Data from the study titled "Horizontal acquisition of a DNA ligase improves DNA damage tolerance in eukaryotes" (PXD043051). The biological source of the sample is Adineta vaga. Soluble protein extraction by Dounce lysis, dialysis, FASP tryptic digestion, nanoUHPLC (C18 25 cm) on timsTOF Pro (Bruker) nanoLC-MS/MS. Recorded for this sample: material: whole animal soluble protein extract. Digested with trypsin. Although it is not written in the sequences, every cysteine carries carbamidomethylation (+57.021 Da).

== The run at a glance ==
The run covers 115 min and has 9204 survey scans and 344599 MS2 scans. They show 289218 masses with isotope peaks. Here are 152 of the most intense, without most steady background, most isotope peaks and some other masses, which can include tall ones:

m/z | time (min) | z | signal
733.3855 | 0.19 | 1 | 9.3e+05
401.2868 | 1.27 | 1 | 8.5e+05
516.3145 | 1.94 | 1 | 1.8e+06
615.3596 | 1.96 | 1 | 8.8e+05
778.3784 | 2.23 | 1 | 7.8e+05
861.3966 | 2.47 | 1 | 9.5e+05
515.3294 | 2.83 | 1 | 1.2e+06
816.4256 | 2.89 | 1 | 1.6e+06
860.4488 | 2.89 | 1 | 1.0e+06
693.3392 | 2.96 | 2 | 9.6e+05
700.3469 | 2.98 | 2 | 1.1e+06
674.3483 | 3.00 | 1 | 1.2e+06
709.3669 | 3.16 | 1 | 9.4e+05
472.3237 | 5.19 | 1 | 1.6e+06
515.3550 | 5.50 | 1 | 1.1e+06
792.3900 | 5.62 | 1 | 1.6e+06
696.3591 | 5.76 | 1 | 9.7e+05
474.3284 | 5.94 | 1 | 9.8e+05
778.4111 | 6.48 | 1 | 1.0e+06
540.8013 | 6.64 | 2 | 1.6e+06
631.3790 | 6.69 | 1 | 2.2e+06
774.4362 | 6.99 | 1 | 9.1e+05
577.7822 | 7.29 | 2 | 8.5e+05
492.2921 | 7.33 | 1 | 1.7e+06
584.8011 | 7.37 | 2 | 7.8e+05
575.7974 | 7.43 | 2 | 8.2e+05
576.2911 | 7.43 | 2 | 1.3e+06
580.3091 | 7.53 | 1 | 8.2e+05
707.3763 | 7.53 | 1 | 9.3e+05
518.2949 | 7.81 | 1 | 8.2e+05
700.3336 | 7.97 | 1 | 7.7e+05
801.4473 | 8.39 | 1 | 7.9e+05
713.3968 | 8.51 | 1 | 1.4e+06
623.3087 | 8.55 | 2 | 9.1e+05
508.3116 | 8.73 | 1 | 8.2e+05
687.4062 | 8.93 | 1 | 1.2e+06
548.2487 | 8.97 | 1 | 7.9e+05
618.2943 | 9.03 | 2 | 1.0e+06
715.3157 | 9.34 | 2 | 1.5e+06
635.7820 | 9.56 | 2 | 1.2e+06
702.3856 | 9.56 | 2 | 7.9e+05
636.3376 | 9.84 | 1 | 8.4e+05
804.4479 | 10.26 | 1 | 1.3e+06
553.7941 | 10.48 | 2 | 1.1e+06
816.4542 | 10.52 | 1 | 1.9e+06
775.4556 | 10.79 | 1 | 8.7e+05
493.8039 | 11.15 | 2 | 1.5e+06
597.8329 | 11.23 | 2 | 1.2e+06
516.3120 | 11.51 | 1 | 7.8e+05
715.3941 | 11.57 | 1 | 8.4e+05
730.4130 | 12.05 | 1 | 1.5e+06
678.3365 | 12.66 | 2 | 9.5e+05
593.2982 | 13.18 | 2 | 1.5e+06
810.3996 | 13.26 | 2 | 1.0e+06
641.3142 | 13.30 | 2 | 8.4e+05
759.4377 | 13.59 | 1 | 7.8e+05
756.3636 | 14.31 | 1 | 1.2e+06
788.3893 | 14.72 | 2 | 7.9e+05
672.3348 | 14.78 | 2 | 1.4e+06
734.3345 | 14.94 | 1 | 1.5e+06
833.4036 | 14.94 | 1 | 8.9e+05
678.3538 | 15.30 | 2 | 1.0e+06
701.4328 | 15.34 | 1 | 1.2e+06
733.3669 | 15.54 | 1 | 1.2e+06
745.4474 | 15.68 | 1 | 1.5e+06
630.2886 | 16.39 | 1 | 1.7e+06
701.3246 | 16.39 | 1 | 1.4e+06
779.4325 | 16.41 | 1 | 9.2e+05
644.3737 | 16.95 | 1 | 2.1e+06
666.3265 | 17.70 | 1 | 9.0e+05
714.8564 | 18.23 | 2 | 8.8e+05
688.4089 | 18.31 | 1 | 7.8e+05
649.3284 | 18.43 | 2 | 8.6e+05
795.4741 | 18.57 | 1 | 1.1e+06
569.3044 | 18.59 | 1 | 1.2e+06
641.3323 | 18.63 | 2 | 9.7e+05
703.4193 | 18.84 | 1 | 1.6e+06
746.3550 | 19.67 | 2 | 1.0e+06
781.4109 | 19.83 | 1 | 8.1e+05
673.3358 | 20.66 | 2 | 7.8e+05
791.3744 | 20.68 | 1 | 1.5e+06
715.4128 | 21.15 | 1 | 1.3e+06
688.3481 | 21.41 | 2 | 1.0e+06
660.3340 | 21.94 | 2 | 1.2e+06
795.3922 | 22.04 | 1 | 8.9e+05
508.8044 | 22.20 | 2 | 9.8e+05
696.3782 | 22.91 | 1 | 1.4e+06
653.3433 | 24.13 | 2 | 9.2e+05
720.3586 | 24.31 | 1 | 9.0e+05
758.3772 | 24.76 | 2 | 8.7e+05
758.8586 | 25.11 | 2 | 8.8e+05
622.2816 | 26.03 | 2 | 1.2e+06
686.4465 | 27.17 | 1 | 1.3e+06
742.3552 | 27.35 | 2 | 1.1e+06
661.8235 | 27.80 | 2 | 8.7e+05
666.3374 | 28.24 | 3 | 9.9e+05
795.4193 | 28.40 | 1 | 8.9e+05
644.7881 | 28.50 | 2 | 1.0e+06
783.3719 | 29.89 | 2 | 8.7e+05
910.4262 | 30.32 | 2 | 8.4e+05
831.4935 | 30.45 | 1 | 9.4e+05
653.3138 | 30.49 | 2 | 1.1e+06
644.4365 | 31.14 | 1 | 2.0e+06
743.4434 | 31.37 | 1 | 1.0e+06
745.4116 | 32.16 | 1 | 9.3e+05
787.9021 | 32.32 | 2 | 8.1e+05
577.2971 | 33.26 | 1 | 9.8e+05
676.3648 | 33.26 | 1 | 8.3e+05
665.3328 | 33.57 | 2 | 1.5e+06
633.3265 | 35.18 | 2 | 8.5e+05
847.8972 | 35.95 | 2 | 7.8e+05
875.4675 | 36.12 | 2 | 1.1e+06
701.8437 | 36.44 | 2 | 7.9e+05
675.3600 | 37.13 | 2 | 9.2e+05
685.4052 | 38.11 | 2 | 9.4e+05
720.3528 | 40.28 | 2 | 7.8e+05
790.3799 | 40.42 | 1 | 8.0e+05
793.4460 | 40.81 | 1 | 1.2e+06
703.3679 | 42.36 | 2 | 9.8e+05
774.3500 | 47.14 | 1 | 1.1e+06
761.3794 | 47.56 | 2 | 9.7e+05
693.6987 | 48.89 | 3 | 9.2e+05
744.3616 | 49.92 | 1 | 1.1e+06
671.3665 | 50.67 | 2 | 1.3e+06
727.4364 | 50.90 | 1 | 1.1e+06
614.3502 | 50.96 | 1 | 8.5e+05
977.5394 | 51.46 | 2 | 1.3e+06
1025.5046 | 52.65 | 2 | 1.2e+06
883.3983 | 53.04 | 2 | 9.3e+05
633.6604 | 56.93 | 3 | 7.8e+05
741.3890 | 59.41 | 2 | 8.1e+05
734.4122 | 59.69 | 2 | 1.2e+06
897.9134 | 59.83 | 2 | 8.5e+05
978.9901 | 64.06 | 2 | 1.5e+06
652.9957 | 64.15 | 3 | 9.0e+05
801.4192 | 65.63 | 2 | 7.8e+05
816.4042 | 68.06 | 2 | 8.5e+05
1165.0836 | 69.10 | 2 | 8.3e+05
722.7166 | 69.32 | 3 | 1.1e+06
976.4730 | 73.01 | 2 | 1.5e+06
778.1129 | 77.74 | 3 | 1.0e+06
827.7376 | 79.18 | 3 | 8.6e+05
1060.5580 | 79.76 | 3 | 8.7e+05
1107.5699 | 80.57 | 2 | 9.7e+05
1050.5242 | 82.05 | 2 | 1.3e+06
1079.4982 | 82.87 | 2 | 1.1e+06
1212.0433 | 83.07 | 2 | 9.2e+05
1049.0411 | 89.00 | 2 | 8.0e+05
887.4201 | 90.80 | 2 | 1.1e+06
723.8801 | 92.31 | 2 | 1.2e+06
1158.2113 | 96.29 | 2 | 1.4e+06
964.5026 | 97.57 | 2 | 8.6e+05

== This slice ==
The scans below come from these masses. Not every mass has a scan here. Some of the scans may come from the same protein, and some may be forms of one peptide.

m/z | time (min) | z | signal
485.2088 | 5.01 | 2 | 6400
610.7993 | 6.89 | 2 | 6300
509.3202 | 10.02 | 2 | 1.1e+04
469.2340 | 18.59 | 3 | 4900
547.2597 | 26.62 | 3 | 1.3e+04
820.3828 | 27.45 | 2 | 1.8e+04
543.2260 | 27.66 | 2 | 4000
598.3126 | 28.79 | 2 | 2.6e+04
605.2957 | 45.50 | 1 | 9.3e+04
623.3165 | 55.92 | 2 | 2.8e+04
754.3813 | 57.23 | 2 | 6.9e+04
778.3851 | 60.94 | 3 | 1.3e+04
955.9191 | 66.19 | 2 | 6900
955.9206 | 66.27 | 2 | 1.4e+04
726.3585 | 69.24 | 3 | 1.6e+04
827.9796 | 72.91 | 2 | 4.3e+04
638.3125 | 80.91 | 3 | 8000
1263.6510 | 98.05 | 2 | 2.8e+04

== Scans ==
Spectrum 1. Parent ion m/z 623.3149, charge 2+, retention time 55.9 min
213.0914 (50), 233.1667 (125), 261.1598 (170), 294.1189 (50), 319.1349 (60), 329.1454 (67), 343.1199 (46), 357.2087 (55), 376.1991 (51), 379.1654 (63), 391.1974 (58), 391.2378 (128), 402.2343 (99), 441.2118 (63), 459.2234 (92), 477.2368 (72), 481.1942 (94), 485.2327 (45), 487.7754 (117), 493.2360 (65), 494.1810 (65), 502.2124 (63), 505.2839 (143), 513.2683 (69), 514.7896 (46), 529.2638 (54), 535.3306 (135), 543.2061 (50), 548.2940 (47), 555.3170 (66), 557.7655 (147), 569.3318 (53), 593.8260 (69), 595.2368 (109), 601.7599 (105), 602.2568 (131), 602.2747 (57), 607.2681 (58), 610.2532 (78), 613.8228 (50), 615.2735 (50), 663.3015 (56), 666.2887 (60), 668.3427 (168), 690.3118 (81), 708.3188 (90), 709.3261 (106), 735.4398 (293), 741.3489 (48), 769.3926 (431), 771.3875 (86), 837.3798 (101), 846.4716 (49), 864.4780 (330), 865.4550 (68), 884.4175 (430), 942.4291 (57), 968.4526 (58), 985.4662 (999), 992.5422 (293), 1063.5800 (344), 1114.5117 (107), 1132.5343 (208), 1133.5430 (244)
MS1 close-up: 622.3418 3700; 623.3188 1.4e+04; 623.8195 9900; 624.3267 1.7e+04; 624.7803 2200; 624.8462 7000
Peak identities: 391.2378 [y3]; 505.2839 [y4]; 668.3427 [y5]; 769.3926 [y6]; 884.4175 [y7]; 985.4662 [y8]; 493.2360 [y8^2+]; 1132.5343 [y9]; 261.1598 [b2]; 477.2368 [b4]; 741.3489 [b6]; 557.7655 [y9-18^2+]; 459.2234 [b4-18]; 837.3798 [b7-18]; 233.1667 [a2]; 391.1974 [internal YNL]; 481.1942 [internal TDTY]; 1133.5430 [y9 iso1]
Peptide call: IFTDTYNLMK (near certain, 99%)
From: Hepatocyte growth factor-regulated tyrosine kinase substrate (EDS130_LOCUS13256, A0A813SXK6, Adineta ricciae)

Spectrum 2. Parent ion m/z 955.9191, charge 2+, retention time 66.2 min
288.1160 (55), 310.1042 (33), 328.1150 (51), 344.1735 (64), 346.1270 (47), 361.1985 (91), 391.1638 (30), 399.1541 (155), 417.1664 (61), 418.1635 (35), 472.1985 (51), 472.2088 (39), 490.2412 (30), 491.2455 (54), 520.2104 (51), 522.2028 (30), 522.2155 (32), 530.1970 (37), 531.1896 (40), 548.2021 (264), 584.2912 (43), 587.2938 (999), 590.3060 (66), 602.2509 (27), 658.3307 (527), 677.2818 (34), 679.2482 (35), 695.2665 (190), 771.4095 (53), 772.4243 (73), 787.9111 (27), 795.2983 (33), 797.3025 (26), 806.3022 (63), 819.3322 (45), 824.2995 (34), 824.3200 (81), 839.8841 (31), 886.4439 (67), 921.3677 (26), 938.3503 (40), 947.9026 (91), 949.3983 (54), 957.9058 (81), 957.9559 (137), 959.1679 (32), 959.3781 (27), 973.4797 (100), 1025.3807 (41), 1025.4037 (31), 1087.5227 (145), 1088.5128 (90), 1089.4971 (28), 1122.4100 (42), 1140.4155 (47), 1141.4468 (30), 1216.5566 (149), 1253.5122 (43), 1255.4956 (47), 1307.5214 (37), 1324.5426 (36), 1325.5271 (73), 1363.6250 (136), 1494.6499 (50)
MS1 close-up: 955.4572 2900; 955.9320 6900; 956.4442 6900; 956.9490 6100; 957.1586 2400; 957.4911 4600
Peak identities: 361.1985 [y2]; 490.2412 [y3]; 587.2938 [y4]; 658.3307 [y5]; 771.4095 [y6]; 886.4439 [y7]; 973.4797 [y8]; 1087.5227 [y9]; 1216.5566 [y10]; 1363.6250 [y11]; 1494.6499 [y12]; 346.1270 [b3]; 417.1664 [b4]; 548.2021 [b5]; 695.2665 [b6]; 824.3200 [b7]; 938.3503 [b8]; 1025.3807 [b9]; 1140.4155 [b10]; 1253.5122 [b11]; 1324.5426 [b12]; 344.1735 [y2-17]; 328.1150 [b3-18]; 399.1541 [b4-18]; 530.1970 [b5-18]; 806.3022 [b7-18]; 1122.4100 [b10-18]; 1307.5214 [b12-17]; 520.2104 [a5]; 391.1638 [internal FEN]; 522.2028 [internal MFEN]
Peptide call: ESEAMFENSDIAPEWR (near certain, 99%)
From: a variant or close relative of Hepatocyte growth factor-regulated tyrosine kinase substrate (EDS130_LOCUS13256, A0A813SXK6, Adineta ricciae)

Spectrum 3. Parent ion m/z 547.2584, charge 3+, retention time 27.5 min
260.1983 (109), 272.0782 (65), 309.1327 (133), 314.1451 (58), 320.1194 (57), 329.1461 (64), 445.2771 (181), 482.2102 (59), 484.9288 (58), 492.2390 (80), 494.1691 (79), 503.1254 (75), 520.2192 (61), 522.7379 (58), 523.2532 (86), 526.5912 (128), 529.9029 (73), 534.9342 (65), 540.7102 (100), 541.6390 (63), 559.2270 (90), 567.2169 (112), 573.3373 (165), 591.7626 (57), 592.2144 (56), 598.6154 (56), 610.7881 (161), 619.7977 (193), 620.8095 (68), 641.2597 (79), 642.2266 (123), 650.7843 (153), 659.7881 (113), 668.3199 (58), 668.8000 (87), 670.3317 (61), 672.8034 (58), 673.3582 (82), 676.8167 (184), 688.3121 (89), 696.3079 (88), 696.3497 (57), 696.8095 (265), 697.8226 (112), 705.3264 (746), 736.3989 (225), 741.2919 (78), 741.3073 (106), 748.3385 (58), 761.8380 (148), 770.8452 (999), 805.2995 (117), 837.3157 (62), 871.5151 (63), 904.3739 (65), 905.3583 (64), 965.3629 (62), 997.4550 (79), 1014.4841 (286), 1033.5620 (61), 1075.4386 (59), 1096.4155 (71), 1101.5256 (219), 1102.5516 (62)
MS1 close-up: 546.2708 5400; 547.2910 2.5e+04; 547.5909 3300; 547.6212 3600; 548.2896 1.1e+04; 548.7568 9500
Peak identities: 260.1983 [y2]; 445.2771 [y4]; 573.3373 [y5]; 736.3989 [y6]; 1014.4841 [y8]; 1101.5256 [y9]; 619.7977 [y10^2+]; 676.8167 [y11^2+]; 705.3264 [y12^2+]; 770.8452 [y13^2+]; 741.2919 [b7]; 904.3739 [b8]; 997.4550 [y8-17]; 610.7881 [y10-18^2+]; 696.8095 [y12-17^2+]; 761.8380 [y13-18^2+]; 309.1327 [internal GNH]; 314.1451 [internal QNA]
Peptide call: VMGNHSDYYQNALK (likely, 75%)

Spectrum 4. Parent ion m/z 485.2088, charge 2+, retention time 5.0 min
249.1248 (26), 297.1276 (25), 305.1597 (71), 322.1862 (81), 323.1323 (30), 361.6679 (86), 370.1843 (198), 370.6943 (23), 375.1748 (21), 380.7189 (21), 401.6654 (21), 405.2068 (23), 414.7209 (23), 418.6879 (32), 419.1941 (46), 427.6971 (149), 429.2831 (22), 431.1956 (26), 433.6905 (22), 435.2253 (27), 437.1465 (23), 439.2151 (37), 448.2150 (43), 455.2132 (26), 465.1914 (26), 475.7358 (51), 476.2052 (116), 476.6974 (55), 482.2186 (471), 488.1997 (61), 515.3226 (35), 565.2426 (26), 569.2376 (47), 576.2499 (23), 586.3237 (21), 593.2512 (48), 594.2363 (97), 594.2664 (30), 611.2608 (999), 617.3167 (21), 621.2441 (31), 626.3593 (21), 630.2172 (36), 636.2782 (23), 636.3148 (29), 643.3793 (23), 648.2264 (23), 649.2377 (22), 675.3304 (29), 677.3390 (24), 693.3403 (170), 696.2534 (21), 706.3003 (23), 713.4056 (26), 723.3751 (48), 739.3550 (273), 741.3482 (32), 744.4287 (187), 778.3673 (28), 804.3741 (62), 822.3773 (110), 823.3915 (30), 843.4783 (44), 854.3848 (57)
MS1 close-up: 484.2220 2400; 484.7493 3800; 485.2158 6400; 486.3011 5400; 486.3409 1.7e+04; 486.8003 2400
Peak identities: 322.1862 [y2]; 482.2186 [y3]; 611.2608 [y4]; 739.3550 [y5]; 370.1843 [y5^2+]; 854.3848 [y6]; 427.6971 [y6^2+]; 488.1997 [b4]; 648.2264 [b5]; 305.1597 [y2-17]; 465.1914 [y3-17]; 593.2512 [y4-18]; 594.2363 [y4-17]; 297.1276 [y4-18^2+]; 361.6679 [y5-17^2+]; 418.6879 [y6-18^2+]; 630.2172 [b5-18]; 476.2052 [precursor-18^2+]; 476.6974 [precursor-17^2+]; 437.1465 [internal ECF]; 565.2426 [internal KECF]
Peptide call: DDKECFR (near certain, 99%)
From: Hepatocyte growth factor-regulated tyrosine kinase substrate (EDS130_LOCUS13256, A0A813SXK6, Adineta ricciae)

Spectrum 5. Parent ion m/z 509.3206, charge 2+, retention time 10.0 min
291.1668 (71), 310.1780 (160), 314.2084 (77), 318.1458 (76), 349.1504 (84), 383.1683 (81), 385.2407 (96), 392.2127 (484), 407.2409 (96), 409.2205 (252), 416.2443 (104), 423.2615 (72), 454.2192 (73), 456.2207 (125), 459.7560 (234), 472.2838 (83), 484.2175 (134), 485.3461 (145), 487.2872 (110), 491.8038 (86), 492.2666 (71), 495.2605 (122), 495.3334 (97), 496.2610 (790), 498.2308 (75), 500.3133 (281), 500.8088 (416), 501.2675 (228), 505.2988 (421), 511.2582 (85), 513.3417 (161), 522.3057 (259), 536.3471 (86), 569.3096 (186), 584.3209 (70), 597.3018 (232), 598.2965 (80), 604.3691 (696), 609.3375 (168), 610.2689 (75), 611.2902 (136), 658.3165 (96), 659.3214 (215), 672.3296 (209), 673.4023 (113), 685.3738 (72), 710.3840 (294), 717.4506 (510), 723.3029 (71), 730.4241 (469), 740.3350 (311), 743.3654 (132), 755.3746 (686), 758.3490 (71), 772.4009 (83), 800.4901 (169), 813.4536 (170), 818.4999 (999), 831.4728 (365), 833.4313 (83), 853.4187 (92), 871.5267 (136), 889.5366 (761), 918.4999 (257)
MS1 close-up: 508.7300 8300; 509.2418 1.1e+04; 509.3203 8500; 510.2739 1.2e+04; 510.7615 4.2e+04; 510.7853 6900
Peak identities: 291.1668 [y3]; 392.2127 [y4]; 505.2988 [y5]; 604.3691 [y6]; 717.4506 [y7]; 818.4999 [y8]; 889.5366 [y9]; 513.3417 [b5]; 871.5267 [b9]; 487.2872 [y5-18]; 800.4901 [y8-18]; 495.3334 [b5-18]; 485.3461 [a5]; 500.3133 [precursor-18^2+]; 500.8088 [precursor-17^2+]; 314.2084 [internal TIV]
Peptide call: KATIVITGSK (near certain, 99%)
From: Uncharacterized protein (JYZ213_LOCUS8862, A0A813XBK5, Adineta steineri)

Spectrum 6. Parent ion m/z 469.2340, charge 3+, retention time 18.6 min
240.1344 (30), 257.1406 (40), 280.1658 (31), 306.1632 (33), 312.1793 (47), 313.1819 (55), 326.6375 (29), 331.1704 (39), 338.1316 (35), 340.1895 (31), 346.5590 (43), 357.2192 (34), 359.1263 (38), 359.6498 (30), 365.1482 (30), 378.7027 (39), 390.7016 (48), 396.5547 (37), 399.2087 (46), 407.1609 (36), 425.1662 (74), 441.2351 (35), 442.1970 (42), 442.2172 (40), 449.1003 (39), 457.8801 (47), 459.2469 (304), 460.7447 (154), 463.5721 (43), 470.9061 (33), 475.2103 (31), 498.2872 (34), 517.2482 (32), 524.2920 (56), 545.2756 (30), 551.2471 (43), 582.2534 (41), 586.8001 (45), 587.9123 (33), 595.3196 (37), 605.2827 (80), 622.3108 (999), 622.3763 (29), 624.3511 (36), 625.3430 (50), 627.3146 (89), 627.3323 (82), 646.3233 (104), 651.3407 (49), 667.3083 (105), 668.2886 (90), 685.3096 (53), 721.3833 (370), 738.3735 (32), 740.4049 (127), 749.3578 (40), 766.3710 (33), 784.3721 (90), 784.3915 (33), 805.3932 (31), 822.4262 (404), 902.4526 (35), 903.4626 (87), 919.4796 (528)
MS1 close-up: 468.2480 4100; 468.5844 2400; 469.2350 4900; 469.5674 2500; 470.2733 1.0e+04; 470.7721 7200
Peak identities: 312.1793 [y2]; 459.2469 [y3]; 622.3108 [y4]; 721.3833 [y5]; 822.4262 [y6]; 919.4796 [y7]; 524.2920 [y8^2+]; 646.3233 [y10^2+]; 359.1263 [b3]; 685.3096 [b6]; 784.3915 [b7]; 441.2351 [y3-18]; 442.2172 [y3-17]; 605.2827 [y4-17]; 805.3932 [y6-17]; 902.4526 [y7-17]; 667.3083 [b6-18]; 668.2886 [b6-17]; 766.3710 [b7-18]
Peptide call: NDEKPTVYFHR (near certain, 99%)
From: Aspartyl/asparaginy/proline hydroxylase domain-containing protein (EDS130_LOCUS13636, A0A813YXM8, Adineta ricciae)

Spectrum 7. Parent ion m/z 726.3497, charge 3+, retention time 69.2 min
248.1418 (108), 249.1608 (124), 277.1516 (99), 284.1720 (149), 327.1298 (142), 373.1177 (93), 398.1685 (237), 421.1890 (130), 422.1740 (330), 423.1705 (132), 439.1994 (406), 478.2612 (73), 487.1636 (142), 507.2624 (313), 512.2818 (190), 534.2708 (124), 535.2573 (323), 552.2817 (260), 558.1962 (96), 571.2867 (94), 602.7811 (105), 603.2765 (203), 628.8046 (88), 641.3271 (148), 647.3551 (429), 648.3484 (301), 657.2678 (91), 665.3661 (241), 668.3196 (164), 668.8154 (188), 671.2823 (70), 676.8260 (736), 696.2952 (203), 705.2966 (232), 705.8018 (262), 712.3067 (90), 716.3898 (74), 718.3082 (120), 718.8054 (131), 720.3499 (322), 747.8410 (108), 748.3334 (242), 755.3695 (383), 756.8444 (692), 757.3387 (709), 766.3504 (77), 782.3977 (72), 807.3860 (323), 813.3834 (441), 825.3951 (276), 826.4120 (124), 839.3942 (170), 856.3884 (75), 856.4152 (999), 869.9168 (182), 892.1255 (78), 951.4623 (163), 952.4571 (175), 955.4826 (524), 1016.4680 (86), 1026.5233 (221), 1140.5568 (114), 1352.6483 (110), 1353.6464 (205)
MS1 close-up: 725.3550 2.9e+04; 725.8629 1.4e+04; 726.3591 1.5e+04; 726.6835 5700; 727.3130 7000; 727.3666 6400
Peak identities: 284.1720 [y2]; 512.2818 [y4]; 641.3271 [y5]; 755.3695 [y6]; 856.4152 [y7]; 955.4826 [y8]; 1026.5233 [y9]; 1140.5568 [y10]; 1352.6483 [y12]; 676.8260 [y12^2+]; 756.8444 [y13^2+]; 813.3834 [y14^2+]; 869.9168 [y15^2+]; 951.4623 [y16^2+]; 439.1994 [b3]; 552.2817 [b4]; 665.3661 [b5]; 825.3951 [b6]; 839.3942 [y7-17]; 668.3196 [y12-17^2+]; 747.8410 [y13-18^2+]; 748.3334 [y13-17^2+]; 1016.4680 [y17-17^2+]; 421.1890 [b3-18]; 422.1740 [b3-17]; 534.2708 [b4-18]; 535.2573 [b4-17]; 647.3551 [b5-18]; 648.3484 [b5-17]; 807.3860 [b6-18]; 248.1418 [a2]; 720.3499 [precursor-18^3+]; 327.1298 [internal PDN]; 373.1177 [internal CPD]; 398.1685 [internal PDNA]; 487.1636 [internal CPDN]; 668.8154 [y12-17^2+ iso1]
Peptide call: QFYILCPDNAVTNEIDHK (near certain, 99%)
From: Uncharacterized protein (JYZ213_LOCUS8862, A0A813XBK5, Adineta steineri)

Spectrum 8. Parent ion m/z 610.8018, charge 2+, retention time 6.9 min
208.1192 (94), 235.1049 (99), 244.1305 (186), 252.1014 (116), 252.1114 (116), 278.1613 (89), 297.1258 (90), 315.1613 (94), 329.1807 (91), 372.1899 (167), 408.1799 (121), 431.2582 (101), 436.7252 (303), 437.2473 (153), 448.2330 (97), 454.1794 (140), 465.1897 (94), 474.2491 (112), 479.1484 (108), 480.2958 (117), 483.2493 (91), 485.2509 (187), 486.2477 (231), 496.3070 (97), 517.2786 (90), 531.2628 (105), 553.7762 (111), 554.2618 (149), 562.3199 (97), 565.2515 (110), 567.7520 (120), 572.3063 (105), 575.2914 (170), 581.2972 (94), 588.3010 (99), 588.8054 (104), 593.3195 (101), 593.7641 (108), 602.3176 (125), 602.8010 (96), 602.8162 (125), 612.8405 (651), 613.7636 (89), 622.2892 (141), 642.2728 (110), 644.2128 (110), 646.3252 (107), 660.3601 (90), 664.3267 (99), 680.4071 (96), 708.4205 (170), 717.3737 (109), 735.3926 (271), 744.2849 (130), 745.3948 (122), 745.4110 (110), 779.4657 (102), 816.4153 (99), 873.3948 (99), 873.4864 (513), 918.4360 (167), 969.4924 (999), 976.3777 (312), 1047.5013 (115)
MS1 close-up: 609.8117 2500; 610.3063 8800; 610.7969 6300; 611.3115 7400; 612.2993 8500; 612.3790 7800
Peak identities: 448.2330 [y3]; 622.2892 [y5]; 735.3926 [y6]; 436.7252 [y7^2+]; 969.4924 [y8]; 485.2509 [y8^2+]; 553.7762 [y9^2+]; 252.1114 [b3]; 717.3737 [y6-18]; 581.2972 [b6-18]
Peptide call: GGHPHLSSICR (near certain, 99%)
From: monoamine oxidase (XAT740_LOCUS35853, A0A815NDB2, Adineta ricciae)

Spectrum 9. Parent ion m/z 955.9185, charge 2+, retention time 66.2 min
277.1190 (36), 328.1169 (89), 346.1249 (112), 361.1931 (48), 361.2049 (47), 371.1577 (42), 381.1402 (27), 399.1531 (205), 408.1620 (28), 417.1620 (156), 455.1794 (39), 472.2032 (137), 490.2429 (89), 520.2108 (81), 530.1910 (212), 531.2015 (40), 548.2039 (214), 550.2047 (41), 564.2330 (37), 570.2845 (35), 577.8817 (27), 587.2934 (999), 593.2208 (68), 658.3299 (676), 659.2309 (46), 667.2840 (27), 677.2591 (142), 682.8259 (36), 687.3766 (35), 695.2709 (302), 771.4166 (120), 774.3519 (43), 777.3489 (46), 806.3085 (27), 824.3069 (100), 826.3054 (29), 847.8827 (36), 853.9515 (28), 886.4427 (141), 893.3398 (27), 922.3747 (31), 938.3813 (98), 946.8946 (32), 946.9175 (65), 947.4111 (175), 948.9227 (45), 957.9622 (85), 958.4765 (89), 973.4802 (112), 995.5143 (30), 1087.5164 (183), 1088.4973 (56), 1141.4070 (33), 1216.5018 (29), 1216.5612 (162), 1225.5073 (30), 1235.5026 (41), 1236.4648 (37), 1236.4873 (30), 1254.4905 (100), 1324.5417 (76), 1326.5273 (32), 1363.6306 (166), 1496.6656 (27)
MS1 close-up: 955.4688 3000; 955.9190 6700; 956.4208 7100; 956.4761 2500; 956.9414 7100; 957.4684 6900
Same precursor as scan 2 and at about the same time. The peaks in common include that scan's y4, y5, y6, y7, y8, y9, y10 and y11.
Peak identities: 490.2429 [y3]; 587.2934 [y4]; 658.3299 [y5]; 771.4166 [y6]; 886.4427 [y7]; 973.4802 [y8]; 1087.5164 [y9]; 1216.5612 [y10]; 1363.6306 [y11]; 847.8827 [y14^2+]; 346.1249 [b3]; 417.1620 [b4]; 548.2039 [b5]; 695.2709 [b6]; 824.3069 [b7]; 1324.5417 [b12]; 774.3519 [y13-18^2+]; 328.1169 [b3-18]; 399.1531 [b4-18]; 530.1910 [b5-18]; 677.2591 [b6-18]; 806.3085 [b7-18]; 1235.5026 [b11-18]; 1236.4648 [b11-17]; 520.2108 [a5]; 946.9175 [precursor-18^2+]; 947.4111 [precursor-17^2+]; 277.1190 [internal FE]; 408.1620 [internal MFE]
Peptide call: ESEAMFENSDIAPEWR (near certain, 99%)
From: a variant or close relative of Hepatocyte growth factor-regulated tyrosine kinase substrate (EDS130_LOCUS13256, A0A813SXK6, Adineta ricciae)

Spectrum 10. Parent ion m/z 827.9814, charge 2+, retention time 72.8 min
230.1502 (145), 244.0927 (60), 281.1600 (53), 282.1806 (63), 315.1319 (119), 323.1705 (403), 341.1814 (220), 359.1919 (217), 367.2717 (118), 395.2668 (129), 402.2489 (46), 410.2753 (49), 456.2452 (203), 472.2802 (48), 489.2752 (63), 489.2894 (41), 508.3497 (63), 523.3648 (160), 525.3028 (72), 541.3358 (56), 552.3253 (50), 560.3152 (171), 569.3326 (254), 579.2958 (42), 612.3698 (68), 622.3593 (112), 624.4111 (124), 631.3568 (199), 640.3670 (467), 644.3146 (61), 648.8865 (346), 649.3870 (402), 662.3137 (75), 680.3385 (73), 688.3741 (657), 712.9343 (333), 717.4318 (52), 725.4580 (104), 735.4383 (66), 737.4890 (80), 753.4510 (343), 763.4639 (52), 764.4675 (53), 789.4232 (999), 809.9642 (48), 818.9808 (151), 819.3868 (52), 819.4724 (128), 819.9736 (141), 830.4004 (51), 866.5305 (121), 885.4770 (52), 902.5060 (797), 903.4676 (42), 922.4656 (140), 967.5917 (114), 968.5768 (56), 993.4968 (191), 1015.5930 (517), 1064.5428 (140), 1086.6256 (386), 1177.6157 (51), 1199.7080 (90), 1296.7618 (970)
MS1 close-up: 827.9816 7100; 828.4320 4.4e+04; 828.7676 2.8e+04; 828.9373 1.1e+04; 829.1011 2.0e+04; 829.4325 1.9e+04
Peak identities: 402.2489 [y4]; 489.2752 [y5]; 560.3152 [y6]; 631.3568 [y7]; 688.3741 [y8]; 789.4232 [y9]; 902.5060 [y10]; 1015.5930 [y11]; 1086.6256 [y12]; 1199.7080 [y13]; 1296.7618 [y14]; 648.8865 [y14^2+]; 712.9343 [y15^2+]; 763.4639 [y16^2+]; 359.1919 [b3]; 456.2452 [b4]; 569.3326 [b5]; 640.3670 [b6]; 753.4510 [b7]; 866.5305 [b8]; 967.5917 [b9]; 885.4770 [y10-17]; 341.1814 [b3-18]; 622.3593 [b6-18]; 735.4383 [b7-18]; 541.3358 [a5]; 612.3698 [a6]; 725.4580 [a7]; 818.9808 [precursor-18^2+]; 819.4724 [precursor-17^2+]; 230.1502 [internal TK]; 282.1806 [internal PLA]; 395.2668 [internal PLAI]; 410.2753 [internal KPLA]; 508.3497 [internal PLAII]; 649.3870 [y14^2+ iso1]; 819.9736 [precursor-17^2+ iso1]
Peptide call: [Acetyl]-STKPLAIITGAASGIGR (near certain, 99%)
From: a variant or close relative of Uncharacterized protein (JYZ213_LOCUS8862, A0A813XBK5, Adineta steineri)

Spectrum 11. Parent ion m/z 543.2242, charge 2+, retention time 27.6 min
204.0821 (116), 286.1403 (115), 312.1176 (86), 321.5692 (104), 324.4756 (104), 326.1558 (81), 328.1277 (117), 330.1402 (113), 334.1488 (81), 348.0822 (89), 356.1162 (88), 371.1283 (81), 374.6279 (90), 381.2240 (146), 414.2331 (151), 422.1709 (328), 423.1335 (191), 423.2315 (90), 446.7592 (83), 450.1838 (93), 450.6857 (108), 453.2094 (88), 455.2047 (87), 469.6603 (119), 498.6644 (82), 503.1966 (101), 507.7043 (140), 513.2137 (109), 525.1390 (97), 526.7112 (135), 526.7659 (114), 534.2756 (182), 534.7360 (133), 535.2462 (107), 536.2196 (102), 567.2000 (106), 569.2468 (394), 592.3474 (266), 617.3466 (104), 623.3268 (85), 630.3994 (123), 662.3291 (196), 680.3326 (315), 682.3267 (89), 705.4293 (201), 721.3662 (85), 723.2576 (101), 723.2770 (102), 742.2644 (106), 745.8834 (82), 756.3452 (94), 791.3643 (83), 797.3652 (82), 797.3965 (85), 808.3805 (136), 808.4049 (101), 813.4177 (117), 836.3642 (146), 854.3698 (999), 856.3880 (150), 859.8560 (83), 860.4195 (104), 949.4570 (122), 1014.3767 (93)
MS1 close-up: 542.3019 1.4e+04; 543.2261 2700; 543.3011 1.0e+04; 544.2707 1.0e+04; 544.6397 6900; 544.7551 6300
Peak identities: 422.1709 [y3]; 569.2468 [y4]; 682.3267 [y5]; 797.3652 [y6]; 854.3698 [y7]; 507.7043 [y8^2+]; 836.3642 [y7-18]; 204.0821 [a2]; 286.1403 [internal GDI]; 423.1335 [internal FCD]; 536.2196 [internal DIFC]
Peptide call: ACGDIFCDK (near certain, 98%)
From: Hepatocyte growth factor-regulated tyrosine kinase substrate (EDS130_LOCUS13256, A0A813SXK6, Adineta ricciae)

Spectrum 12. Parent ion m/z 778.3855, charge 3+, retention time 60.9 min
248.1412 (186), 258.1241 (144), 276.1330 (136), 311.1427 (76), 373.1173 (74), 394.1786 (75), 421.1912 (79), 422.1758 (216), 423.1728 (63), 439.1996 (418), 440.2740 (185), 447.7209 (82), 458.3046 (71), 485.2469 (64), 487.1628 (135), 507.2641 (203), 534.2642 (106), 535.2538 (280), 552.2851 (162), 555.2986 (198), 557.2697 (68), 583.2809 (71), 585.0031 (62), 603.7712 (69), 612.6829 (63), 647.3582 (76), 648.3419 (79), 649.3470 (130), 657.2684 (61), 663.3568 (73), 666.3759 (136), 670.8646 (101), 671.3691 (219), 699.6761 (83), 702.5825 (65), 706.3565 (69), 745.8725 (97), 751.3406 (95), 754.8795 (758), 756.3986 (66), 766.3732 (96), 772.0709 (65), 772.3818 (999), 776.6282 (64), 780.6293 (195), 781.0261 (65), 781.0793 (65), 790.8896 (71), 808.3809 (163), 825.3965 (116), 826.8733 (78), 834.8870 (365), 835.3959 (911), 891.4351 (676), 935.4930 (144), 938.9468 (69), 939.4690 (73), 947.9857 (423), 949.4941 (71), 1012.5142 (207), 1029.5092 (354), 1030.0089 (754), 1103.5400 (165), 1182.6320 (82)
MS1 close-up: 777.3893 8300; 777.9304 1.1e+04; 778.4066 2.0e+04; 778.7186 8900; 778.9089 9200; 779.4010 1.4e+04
Compared with scan 7, the neutral mass is about 156.11 Da heavier. Recurring here: scan 7's b3, b4 and b6. Shifted by that mass, divided by the ion's charge: scan 7's y2 to 440.2740 (y3 here), y7 to 1012.5142 (y8 here), y9 to 1182.6320 (y10 here), y12^2+ to 754.8795 (y13^2+ here), y13^2+ to 834.8870 (y14^2+ here).
Peak identities: 440.2740 [y3]; 555.2986 [y4]; 1012.5142 [y8]; 1182.6320 [y10]; 706.3565 [y12^2+]; 754.8795 [y13^2+]; 834.8870 [y14^2+]; 891.4351 [y15^2+]; 947.9857 [y16^2+]; 1029.5092 [y17^2+]; 276.1330 [b2]; 439.1996 [b3]; 552.2851 [b4]; 825.3965 [b6]; 447.7209 [y7-17^2+]; 745.8725 [y13-18^2+]; 939.4690 [y16-17^2+]; 258.1241 [b2-18]; 421.1912 [b3-18]; 422.1758 [b3-17]; 534.2642 [b4-18]; 535.2538 [b4-17]; 647.3582 [b5-18]; 648.3419 [b5-17]; 808.3809 [b6-17]; 248.1412 [a2]; 772.3818 [precursor-18^3+]; 373.1173 [internal CPD]; 487.1628 [internal CPDN]; 1030.0089 [y17^2+ iso1]
Peptide call: QFYILCPDNAVTNEIDHKR (near certain, 99%)
From: Uncharacterized protein (JYZ213_LOCUS8862, A0A813XBK5, Adineta steineri)

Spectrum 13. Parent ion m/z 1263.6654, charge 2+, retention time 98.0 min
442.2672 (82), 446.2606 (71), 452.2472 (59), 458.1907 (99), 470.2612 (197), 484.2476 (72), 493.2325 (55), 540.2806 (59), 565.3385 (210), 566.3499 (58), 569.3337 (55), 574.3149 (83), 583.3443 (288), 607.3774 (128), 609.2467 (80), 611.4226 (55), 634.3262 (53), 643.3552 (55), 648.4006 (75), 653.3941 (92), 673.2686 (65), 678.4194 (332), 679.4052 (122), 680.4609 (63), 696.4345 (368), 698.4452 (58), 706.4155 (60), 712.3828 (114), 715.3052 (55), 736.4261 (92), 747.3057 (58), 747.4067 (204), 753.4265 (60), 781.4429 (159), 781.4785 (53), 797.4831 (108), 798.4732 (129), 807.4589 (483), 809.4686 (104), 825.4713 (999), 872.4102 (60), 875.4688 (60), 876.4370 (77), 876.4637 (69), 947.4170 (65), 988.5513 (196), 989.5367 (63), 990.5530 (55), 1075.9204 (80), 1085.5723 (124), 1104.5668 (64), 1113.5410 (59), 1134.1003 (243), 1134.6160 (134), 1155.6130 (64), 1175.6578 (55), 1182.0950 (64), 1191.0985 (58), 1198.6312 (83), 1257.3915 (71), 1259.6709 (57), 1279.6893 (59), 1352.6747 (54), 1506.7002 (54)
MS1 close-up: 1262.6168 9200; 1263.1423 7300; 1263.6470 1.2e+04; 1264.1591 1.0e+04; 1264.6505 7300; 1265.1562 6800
Peak identities: 634.3262 [y5]; 747.4067 [y6]; 875.4688 [y7]; 988.5513 [y8]; 1085.5723 [y18^2+]; 1134.1003 [y19^2+]; 470.2612 [b5]; 583.3443 [b6]; 696.4345 [b7]; 825.4713 [b8]; 1352.6747 [b12]; 452.2472 [b5-18]; 565.3385 [b6-18]; 678.4194 [b7-18]; 807.4589 [b8-18]; 442.2672 [a5]
Peptide call: ATSPLLLEPDWESVLQLCDIVK (near certain, 99%)
From: Hepatocyte growth factor-regulated tyrosine kinase substrate (EDS130_LOCUS13256, A0A813SXK6, Adineta ricciae)

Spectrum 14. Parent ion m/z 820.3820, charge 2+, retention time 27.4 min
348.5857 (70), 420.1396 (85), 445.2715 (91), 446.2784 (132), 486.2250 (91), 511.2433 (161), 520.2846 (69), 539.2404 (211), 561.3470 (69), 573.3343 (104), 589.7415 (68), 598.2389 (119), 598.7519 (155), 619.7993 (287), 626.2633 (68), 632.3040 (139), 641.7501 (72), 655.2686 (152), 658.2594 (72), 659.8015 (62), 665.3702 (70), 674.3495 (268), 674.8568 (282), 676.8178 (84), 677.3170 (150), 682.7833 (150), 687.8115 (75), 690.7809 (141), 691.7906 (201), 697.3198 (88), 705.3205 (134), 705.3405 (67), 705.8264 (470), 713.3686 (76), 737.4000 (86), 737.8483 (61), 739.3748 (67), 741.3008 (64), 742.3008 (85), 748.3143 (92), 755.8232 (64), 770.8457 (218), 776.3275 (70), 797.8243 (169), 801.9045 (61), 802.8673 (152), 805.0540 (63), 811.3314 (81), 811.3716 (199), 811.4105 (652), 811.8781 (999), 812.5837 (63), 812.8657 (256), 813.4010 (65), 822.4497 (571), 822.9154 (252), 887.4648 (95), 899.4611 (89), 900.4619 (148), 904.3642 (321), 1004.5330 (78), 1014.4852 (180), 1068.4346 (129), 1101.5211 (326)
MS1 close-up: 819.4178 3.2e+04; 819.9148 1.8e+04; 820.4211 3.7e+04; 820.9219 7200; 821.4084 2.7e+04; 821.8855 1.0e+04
Peak identities: 445.2715 [y4]; 573.3343 [y5]; 899.4611 [y7]; 1014.4852 [y8]; 1101.5211 [y9]; 619.7993 [y10^2+]; 676.8178 [y11^2+]; 705.3205 [y12^2+]; 770.8457 [y13^2+]; 539.2404 [b5]; 626.2633 [b6]; 741.3008 [b7]; 904.3642 [b8]; 598.2389 [b10^2+]; 655.2686 [b11^2+]; 690.7809 [b12^2+]; 589.7415 [b10-17^2+]; 511.2433 [a5]; 811.3716 [precursor-18^2+]; 811.8781 [precursor-17^2+]
Peptide call: VMGNHSDYYQNALK (likely, 75%)

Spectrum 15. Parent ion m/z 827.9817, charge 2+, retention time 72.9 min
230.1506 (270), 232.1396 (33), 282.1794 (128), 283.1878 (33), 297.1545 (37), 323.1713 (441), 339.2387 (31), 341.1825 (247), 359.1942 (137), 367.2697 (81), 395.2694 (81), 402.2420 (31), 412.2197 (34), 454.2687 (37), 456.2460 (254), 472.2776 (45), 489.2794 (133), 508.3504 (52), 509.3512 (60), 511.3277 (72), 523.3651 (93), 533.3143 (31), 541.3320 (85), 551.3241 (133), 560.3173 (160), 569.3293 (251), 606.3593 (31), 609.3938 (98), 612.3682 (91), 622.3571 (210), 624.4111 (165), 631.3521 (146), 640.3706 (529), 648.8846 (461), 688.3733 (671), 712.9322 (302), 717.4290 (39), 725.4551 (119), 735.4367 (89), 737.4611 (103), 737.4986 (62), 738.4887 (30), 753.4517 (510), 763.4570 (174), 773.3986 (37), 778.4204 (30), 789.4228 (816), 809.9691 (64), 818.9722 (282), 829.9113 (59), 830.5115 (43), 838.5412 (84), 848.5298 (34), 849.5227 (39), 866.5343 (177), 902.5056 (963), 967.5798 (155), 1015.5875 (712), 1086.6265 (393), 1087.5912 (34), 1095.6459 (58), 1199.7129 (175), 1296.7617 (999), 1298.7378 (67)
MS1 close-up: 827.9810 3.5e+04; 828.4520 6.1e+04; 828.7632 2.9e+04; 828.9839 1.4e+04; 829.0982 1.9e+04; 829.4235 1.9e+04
The same precursor as scan 10 and at about the same time. Shared peaks include that scan's y10, y11, y12, y13, y14, y14^2+, y15^2+ and y16^2+.
Peak identities: 232.1396 [y2]; 402.2420 [y4]; 489.2794 [y5]; 560.3173 [y6]; 631.3521 [y7]; 688.3733 [y8]; 789.4228 [y9]; 902.5056 [y10]; 1015.5875 [y11]; 1086.6265 [y12]; 1199.7129 [y13]; 1296.7617 [y14]; 648.8846 [y14^2+]; 712.9322 [y15^2+]; 763.4570 [y16^2+]; 359.1942 [b3]; 456.2460 [b4]; 569.3293 [b5]; 640.3706 [b6]; 753.4517 [b7]; 866.5343 [b8]; 967.5798 [b9]; 1095.6459 [b11]; 341.1825 [b3-18]; 551.3241 [b5-18]; 622.3571 [b6-18]; 735.4367 [b7-18]; 848.5298 [b8-18]; 541.3320 [a5]; 612.3682 [a6]; 725.4551 [a7]; 838.5412 [a8]; 818.9722 [precursor-18^2+]; 230.1506 [internal TK]; 282.1794 [internal PLA]; 339.2387 [internal KPL]; 508.3504 [internal PLAII]; 609.3938 [internal PLAIIT]
Peptide call: [Acetyl]-STKPLAIITGAASGIGR (near certain, 99%)
From: a variant or close relative of Uncharacterized protein (JYZ213_LOCUS8862, A0A813XBK5, Adineta steineri)

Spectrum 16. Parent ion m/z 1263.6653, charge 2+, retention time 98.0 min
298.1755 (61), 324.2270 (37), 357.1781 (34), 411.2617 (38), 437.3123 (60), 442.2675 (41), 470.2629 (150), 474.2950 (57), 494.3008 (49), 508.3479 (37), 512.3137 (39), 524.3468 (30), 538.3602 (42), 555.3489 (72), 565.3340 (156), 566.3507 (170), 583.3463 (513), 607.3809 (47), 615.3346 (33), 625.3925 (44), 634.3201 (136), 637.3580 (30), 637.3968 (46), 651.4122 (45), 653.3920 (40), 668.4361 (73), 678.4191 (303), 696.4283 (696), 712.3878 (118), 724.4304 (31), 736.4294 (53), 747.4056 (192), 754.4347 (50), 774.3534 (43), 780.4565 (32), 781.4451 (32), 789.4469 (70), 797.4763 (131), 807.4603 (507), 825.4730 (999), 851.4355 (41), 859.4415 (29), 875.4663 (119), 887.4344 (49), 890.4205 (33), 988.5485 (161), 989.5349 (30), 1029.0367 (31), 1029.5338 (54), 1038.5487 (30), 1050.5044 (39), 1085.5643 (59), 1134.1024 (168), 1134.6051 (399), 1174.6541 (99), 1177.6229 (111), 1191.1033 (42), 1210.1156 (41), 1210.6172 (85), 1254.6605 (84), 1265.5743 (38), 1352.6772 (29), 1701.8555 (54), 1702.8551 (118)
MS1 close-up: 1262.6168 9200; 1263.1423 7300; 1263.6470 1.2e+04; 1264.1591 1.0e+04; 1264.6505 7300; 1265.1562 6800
The same precursor as scan 13 and at about the same time. Shared peaks include that scan's b7, b8, b12, y5, y6, y7, y8 and y19^2+.
Peak identities: 474.2950 [y4]; 634.3201 [y5]; 747.4056 [y6]; 875.4663 [y7]; 988.5485 [y8]; 1174.6541 [y10]; 1701.8555 [y14]; 851.4355 [y14^2+]; 1029.0367 [y17^2+]; 1134.1024 [y19^2+]; 1177.6229 [y20^2+]; 357.1781 [b4]; 470.2629 [b5]; 583.3463 [b6]; 696.4283 [b7]; 825.4730 [b8]; 1352.6772 [b12]; 565.3340 [b6-18]; 678.4191 [b7-18]; 807.4603 [b8-18]; 442.2675 [a5]; 555.3489 [a6]; 668.4361 [a7]; 797.4763 [a8]; 1254.6605 [precursor-18^2+]; 298.1755 [internal SPL]; 324.2270 [internal PLL]; 411.2617 [internal SPLL]; 437.3123 [internal PLLL]; 1029.5338 [y17^2+ iso1]; 1134.6051 [y19^2+ iso1]
Peptide call: ATSPLLLEPDWESVLQLCDIVK (near certain, 99%)
From: Hepatocyte growth factor-regulated tyrosine kinase substrate (EDS130_LOCUS13256, A0A813SXK6, Adineta ricciae)

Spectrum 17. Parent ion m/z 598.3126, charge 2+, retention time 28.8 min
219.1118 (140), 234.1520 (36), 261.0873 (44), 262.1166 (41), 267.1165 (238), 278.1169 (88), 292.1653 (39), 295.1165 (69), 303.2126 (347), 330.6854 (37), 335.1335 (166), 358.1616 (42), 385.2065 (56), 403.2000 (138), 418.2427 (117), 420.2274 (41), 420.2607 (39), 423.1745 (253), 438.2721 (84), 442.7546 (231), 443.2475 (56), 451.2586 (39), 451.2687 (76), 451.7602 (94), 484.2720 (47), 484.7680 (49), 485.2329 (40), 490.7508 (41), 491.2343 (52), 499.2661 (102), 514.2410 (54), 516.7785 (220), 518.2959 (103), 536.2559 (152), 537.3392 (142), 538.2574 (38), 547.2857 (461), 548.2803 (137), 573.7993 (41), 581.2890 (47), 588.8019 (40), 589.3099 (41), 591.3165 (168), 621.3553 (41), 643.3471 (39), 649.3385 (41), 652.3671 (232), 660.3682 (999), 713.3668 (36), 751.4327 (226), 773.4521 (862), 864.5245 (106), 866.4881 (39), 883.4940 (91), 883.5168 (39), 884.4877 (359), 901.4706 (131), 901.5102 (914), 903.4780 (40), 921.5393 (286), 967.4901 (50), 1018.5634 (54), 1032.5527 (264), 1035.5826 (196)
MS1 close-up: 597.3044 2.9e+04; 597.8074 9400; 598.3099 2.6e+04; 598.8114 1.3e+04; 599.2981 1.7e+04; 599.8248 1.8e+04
Peak identities: 303.2126 [y2]; 418.2427 [y3]; 547.2857 [y4]; 660.3682 [y5]; 330.6854 [y5^2+]; 773.4521 [y6]; 901.5102 [y7]; 451.2586 [y7^2+]; 1032.5527 [y8]; 516.7785 [y8^2+]; 295.1165 [b2]; 423.1745 [b3]; 536.2559 [b4]; 649.3385 [b5]; 643.3471 [y5-17]; 883.4940 [y7-18]; 884.4877 [y7-17]; 267.1165 [a2]; 589.3099 [precursor-18^2+]; 358.1616 [internal LED]
Peptide call: YMQLLEDKR (near certain, 99%)
From: Hepatocyte growth factor-regulated tyrosine kinase substrate (EDS130_LOCUS13256, A0A813SXK6, Adineta ricciae)

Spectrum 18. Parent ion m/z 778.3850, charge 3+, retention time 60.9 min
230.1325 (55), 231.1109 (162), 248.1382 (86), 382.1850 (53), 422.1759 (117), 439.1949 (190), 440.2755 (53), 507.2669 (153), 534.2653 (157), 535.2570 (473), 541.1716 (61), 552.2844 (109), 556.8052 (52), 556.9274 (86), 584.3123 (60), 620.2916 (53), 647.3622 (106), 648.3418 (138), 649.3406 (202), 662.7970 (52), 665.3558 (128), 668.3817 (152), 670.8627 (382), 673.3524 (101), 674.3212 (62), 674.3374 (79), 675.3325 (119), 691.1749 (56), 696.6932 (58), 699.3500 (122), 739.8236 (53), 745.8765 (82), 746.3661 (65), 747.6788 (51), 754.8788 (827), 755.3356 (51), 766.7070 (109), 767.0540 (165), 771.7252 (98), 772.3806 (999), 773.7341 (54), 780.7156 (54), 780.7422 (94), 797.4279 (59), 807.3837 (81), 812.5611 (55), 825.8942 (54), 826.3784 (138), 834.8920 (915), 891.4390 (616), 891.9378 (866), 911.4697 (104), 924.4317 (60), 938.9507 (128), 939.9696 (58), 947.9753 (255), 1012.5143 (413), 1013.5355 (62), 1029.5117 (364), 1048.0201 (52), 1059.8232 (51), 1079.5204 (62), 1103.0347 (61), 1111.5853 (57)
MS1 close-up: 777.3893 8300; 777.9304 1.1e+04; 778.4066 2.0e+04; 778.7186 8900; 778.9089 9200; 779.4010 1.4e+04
The same precursor as scan 12 and at about the same time. Recurring here: scan 12's b4, y3, y8, y13^2+, y14^2+, y15^2+, y16^2+ and y17^2+.
Peak identities: 440.2755 [y3]; 668.3817 [y5]; 797.4279 [y6]; 911.4697 [y7]; 1012.5143 [y8]; 1111.5853 [y9]; 754.8788 [y13^2+]; 834.8920 [y14^2+]; 891.4390 [y15^2+]; 947.9753 [y16^2+]; 1029.5117 [y17^2+]; 1103.0347 [y18^2+]; 439.1949 [b3]; 552.2844 [b4]; 665.3558 [b5]; 745.8765 [y13-18^2+]; 746.3661 [y13-17^2+]; 825.8942 [y14-18^2+]; 826.3784 [y14-17^2+]; 422.1759 [b3-17]; 534.2653 [b4-18]; 535.2570 [b4-17]; 647.3622 [b5-18]; 648.3418 [b5-17]; 807.3837 [b6-18]; 248.1382 [a2]; 772.3806 [precursor-18^3+]; 891.9378 [y15^2+ iso1]
Peptide call: QFYILCPDNAVTNEIDHKR (near certain, 99%)
From: Uncharacterized protein (JYZ213_LOCUS8862, A0A813XBK5, Adineta steineri)

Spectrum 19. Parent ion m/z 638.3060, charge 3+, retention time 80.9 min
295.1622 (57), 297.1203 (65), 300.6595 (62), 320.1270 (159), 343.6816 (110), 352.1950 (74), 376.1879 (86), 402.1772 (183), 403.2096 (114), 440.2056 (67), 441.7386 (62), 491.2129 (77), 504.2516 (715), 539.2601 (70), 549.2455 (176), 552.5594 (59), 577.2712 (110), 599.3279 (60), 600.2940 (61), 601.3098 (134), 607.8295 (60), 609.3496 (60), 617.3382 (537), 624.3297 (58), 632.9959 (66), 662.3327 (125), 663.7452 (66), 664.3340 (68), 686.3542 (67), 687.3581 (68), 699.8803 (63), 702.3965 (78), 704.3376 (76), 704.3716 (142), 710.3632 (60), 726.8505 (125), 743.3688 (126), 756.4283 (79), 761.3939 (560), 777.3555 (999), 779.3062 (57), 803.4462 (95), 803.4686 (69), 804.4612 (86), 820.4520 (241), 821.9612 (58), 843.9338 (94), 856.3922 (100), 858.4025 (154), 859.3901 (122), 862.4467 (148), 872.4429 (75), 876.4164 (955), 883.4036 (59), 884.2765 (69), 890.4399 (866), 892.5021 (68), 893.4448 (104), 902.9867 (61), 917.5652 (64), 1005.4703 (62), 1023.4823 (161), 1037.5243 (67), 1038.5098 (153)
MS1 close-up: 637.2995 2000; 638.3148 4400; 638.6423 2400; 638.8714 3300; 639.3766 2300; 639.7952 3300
Peak identities: 403.2096 [y3]; 504.2516 [y4]; 617.3382 [y5]; 704.3716 [y6]; 761.3939 [y7]; 876.4164 [y8]; 1023.4823 [y9]; 402.1772 [b3]; 549.2455 [b4]; 662.3327 [b5]; 777.3555 [b6]; 890.4399 [b7]; 1037.5243 [b8]; 599.3279 [y5-18]; 300.6595 [y5-17^2+]; 686.3542 [y6-18]; 343.6816 [y6-18^2+]; 743.3688 [y7-18]; 858.4025 [y8-18]; 859.3901 [y8-17]; 1005.4703 [y9-18]; 872.4429 [b7-18]; 862.4467 [a7]; 376.1879 [internal FLD]; 491.2129 [internal DLFD]
Peptide call: THYFLDLFDGSLTNNR (very likely, 90%)
From: asparagine--tRNA ligase (EDS130_LOCUS2135, A0A813PTH7, Adineta ricciae)

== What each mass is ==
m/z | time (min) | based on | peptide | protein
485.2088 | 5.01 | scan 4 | DDKECFR | Hepatocyte growth factor-regulated tyrosine kinase substrate (A0A813SXK6)
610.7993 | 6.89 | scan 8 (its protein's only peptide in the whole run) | GGHPHLSSICR | monoamine oxidase (A0A815NDB2) (rests on one peptide)
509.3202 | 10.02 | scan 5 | KATIVITGSK | Uncharacterized protein (A0A813XBK5)
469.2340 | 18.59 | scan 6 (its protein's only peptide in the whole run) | NDEKPTVYFHR | Aspartyl/asparaginy/proline hydroxylase domain-containing protein (A0A813YXM8) (rests on one peptide)
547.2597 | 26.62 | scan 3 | VMGNHSDYYQNALK (uncertain) | -
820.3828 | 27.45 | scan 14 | VMGNHSDYYQNALK (uncertain) | -
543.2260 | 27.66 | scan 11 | ACGDIFCDK | Hepatocyte growth factor-regulated tyrosine kinase substrate (A0A813SXK6)
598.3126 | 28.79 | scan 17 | YMQLLEDKR | Hepatocyte growth factor-regulated tyrosine kinase substrate (A0A813SXK6)
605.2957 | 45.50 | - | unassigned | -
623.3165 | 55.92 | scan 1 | IFTDTYNLMK | Hepatocyte growth factor-regulated tyrosine kinase substrate (A0A813SXK6)
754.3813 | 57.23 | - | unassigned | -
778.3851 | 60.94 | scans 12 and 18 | QFYILCPDNAVTNEIDHKR | Uncharacterized protein (A0A813XBK5)
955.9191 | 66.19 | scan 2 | ESEAMFENSDIAPEWR | a variant or close relative of Hepatocyte growth factor-regulated tyrosine kinase substrate (A0A813SXK6)
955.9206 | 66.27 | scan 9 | ESEAMFENSDIAPEWR | a variant or close relative of Hepatocyte growth factor-regulated tyrosine kinase substrate (A0A813SXK6)
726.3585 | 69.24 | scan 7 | QFYILCPDNAVTNEIDHK | Uncharacterized protein (A0A813XBK5)
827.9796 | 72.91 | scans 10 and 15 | [Acetyl]-STKPLAIITGAASGIGR | a variant or close relative of Uncharacterized protein (A0A813XBK5)
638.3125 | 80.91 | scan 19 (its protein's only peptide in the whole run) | THYFLDLFDGSLTNNR | asparagine--tRNA ligase (A0A813PTH7) (rests on one peptide)
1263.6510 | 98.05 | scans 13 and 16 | ATSPLLLEPDWESVLQLCDIVK | Hepatocyte growth factor-regulated tyrosine kinase substrate (A0A813SXK6)

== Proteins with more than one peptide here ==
- Scans 1, 2, 4, 9, 11, 13, 16 and 17: 6 peptides of Hepatocyte growth factor-regulated tyrosine kinase substrate (EDS130_LOCUS13256, A0A813SXK6, Adineta ricciae) or of its close relatives.
- Scans 5, 7, 10, 12, 15 and 18: 4 peptides of Uncharacterized protein (JYZ213_LOCUS8862, A0A813XBK5, Adineta steineri) or of its close relatives.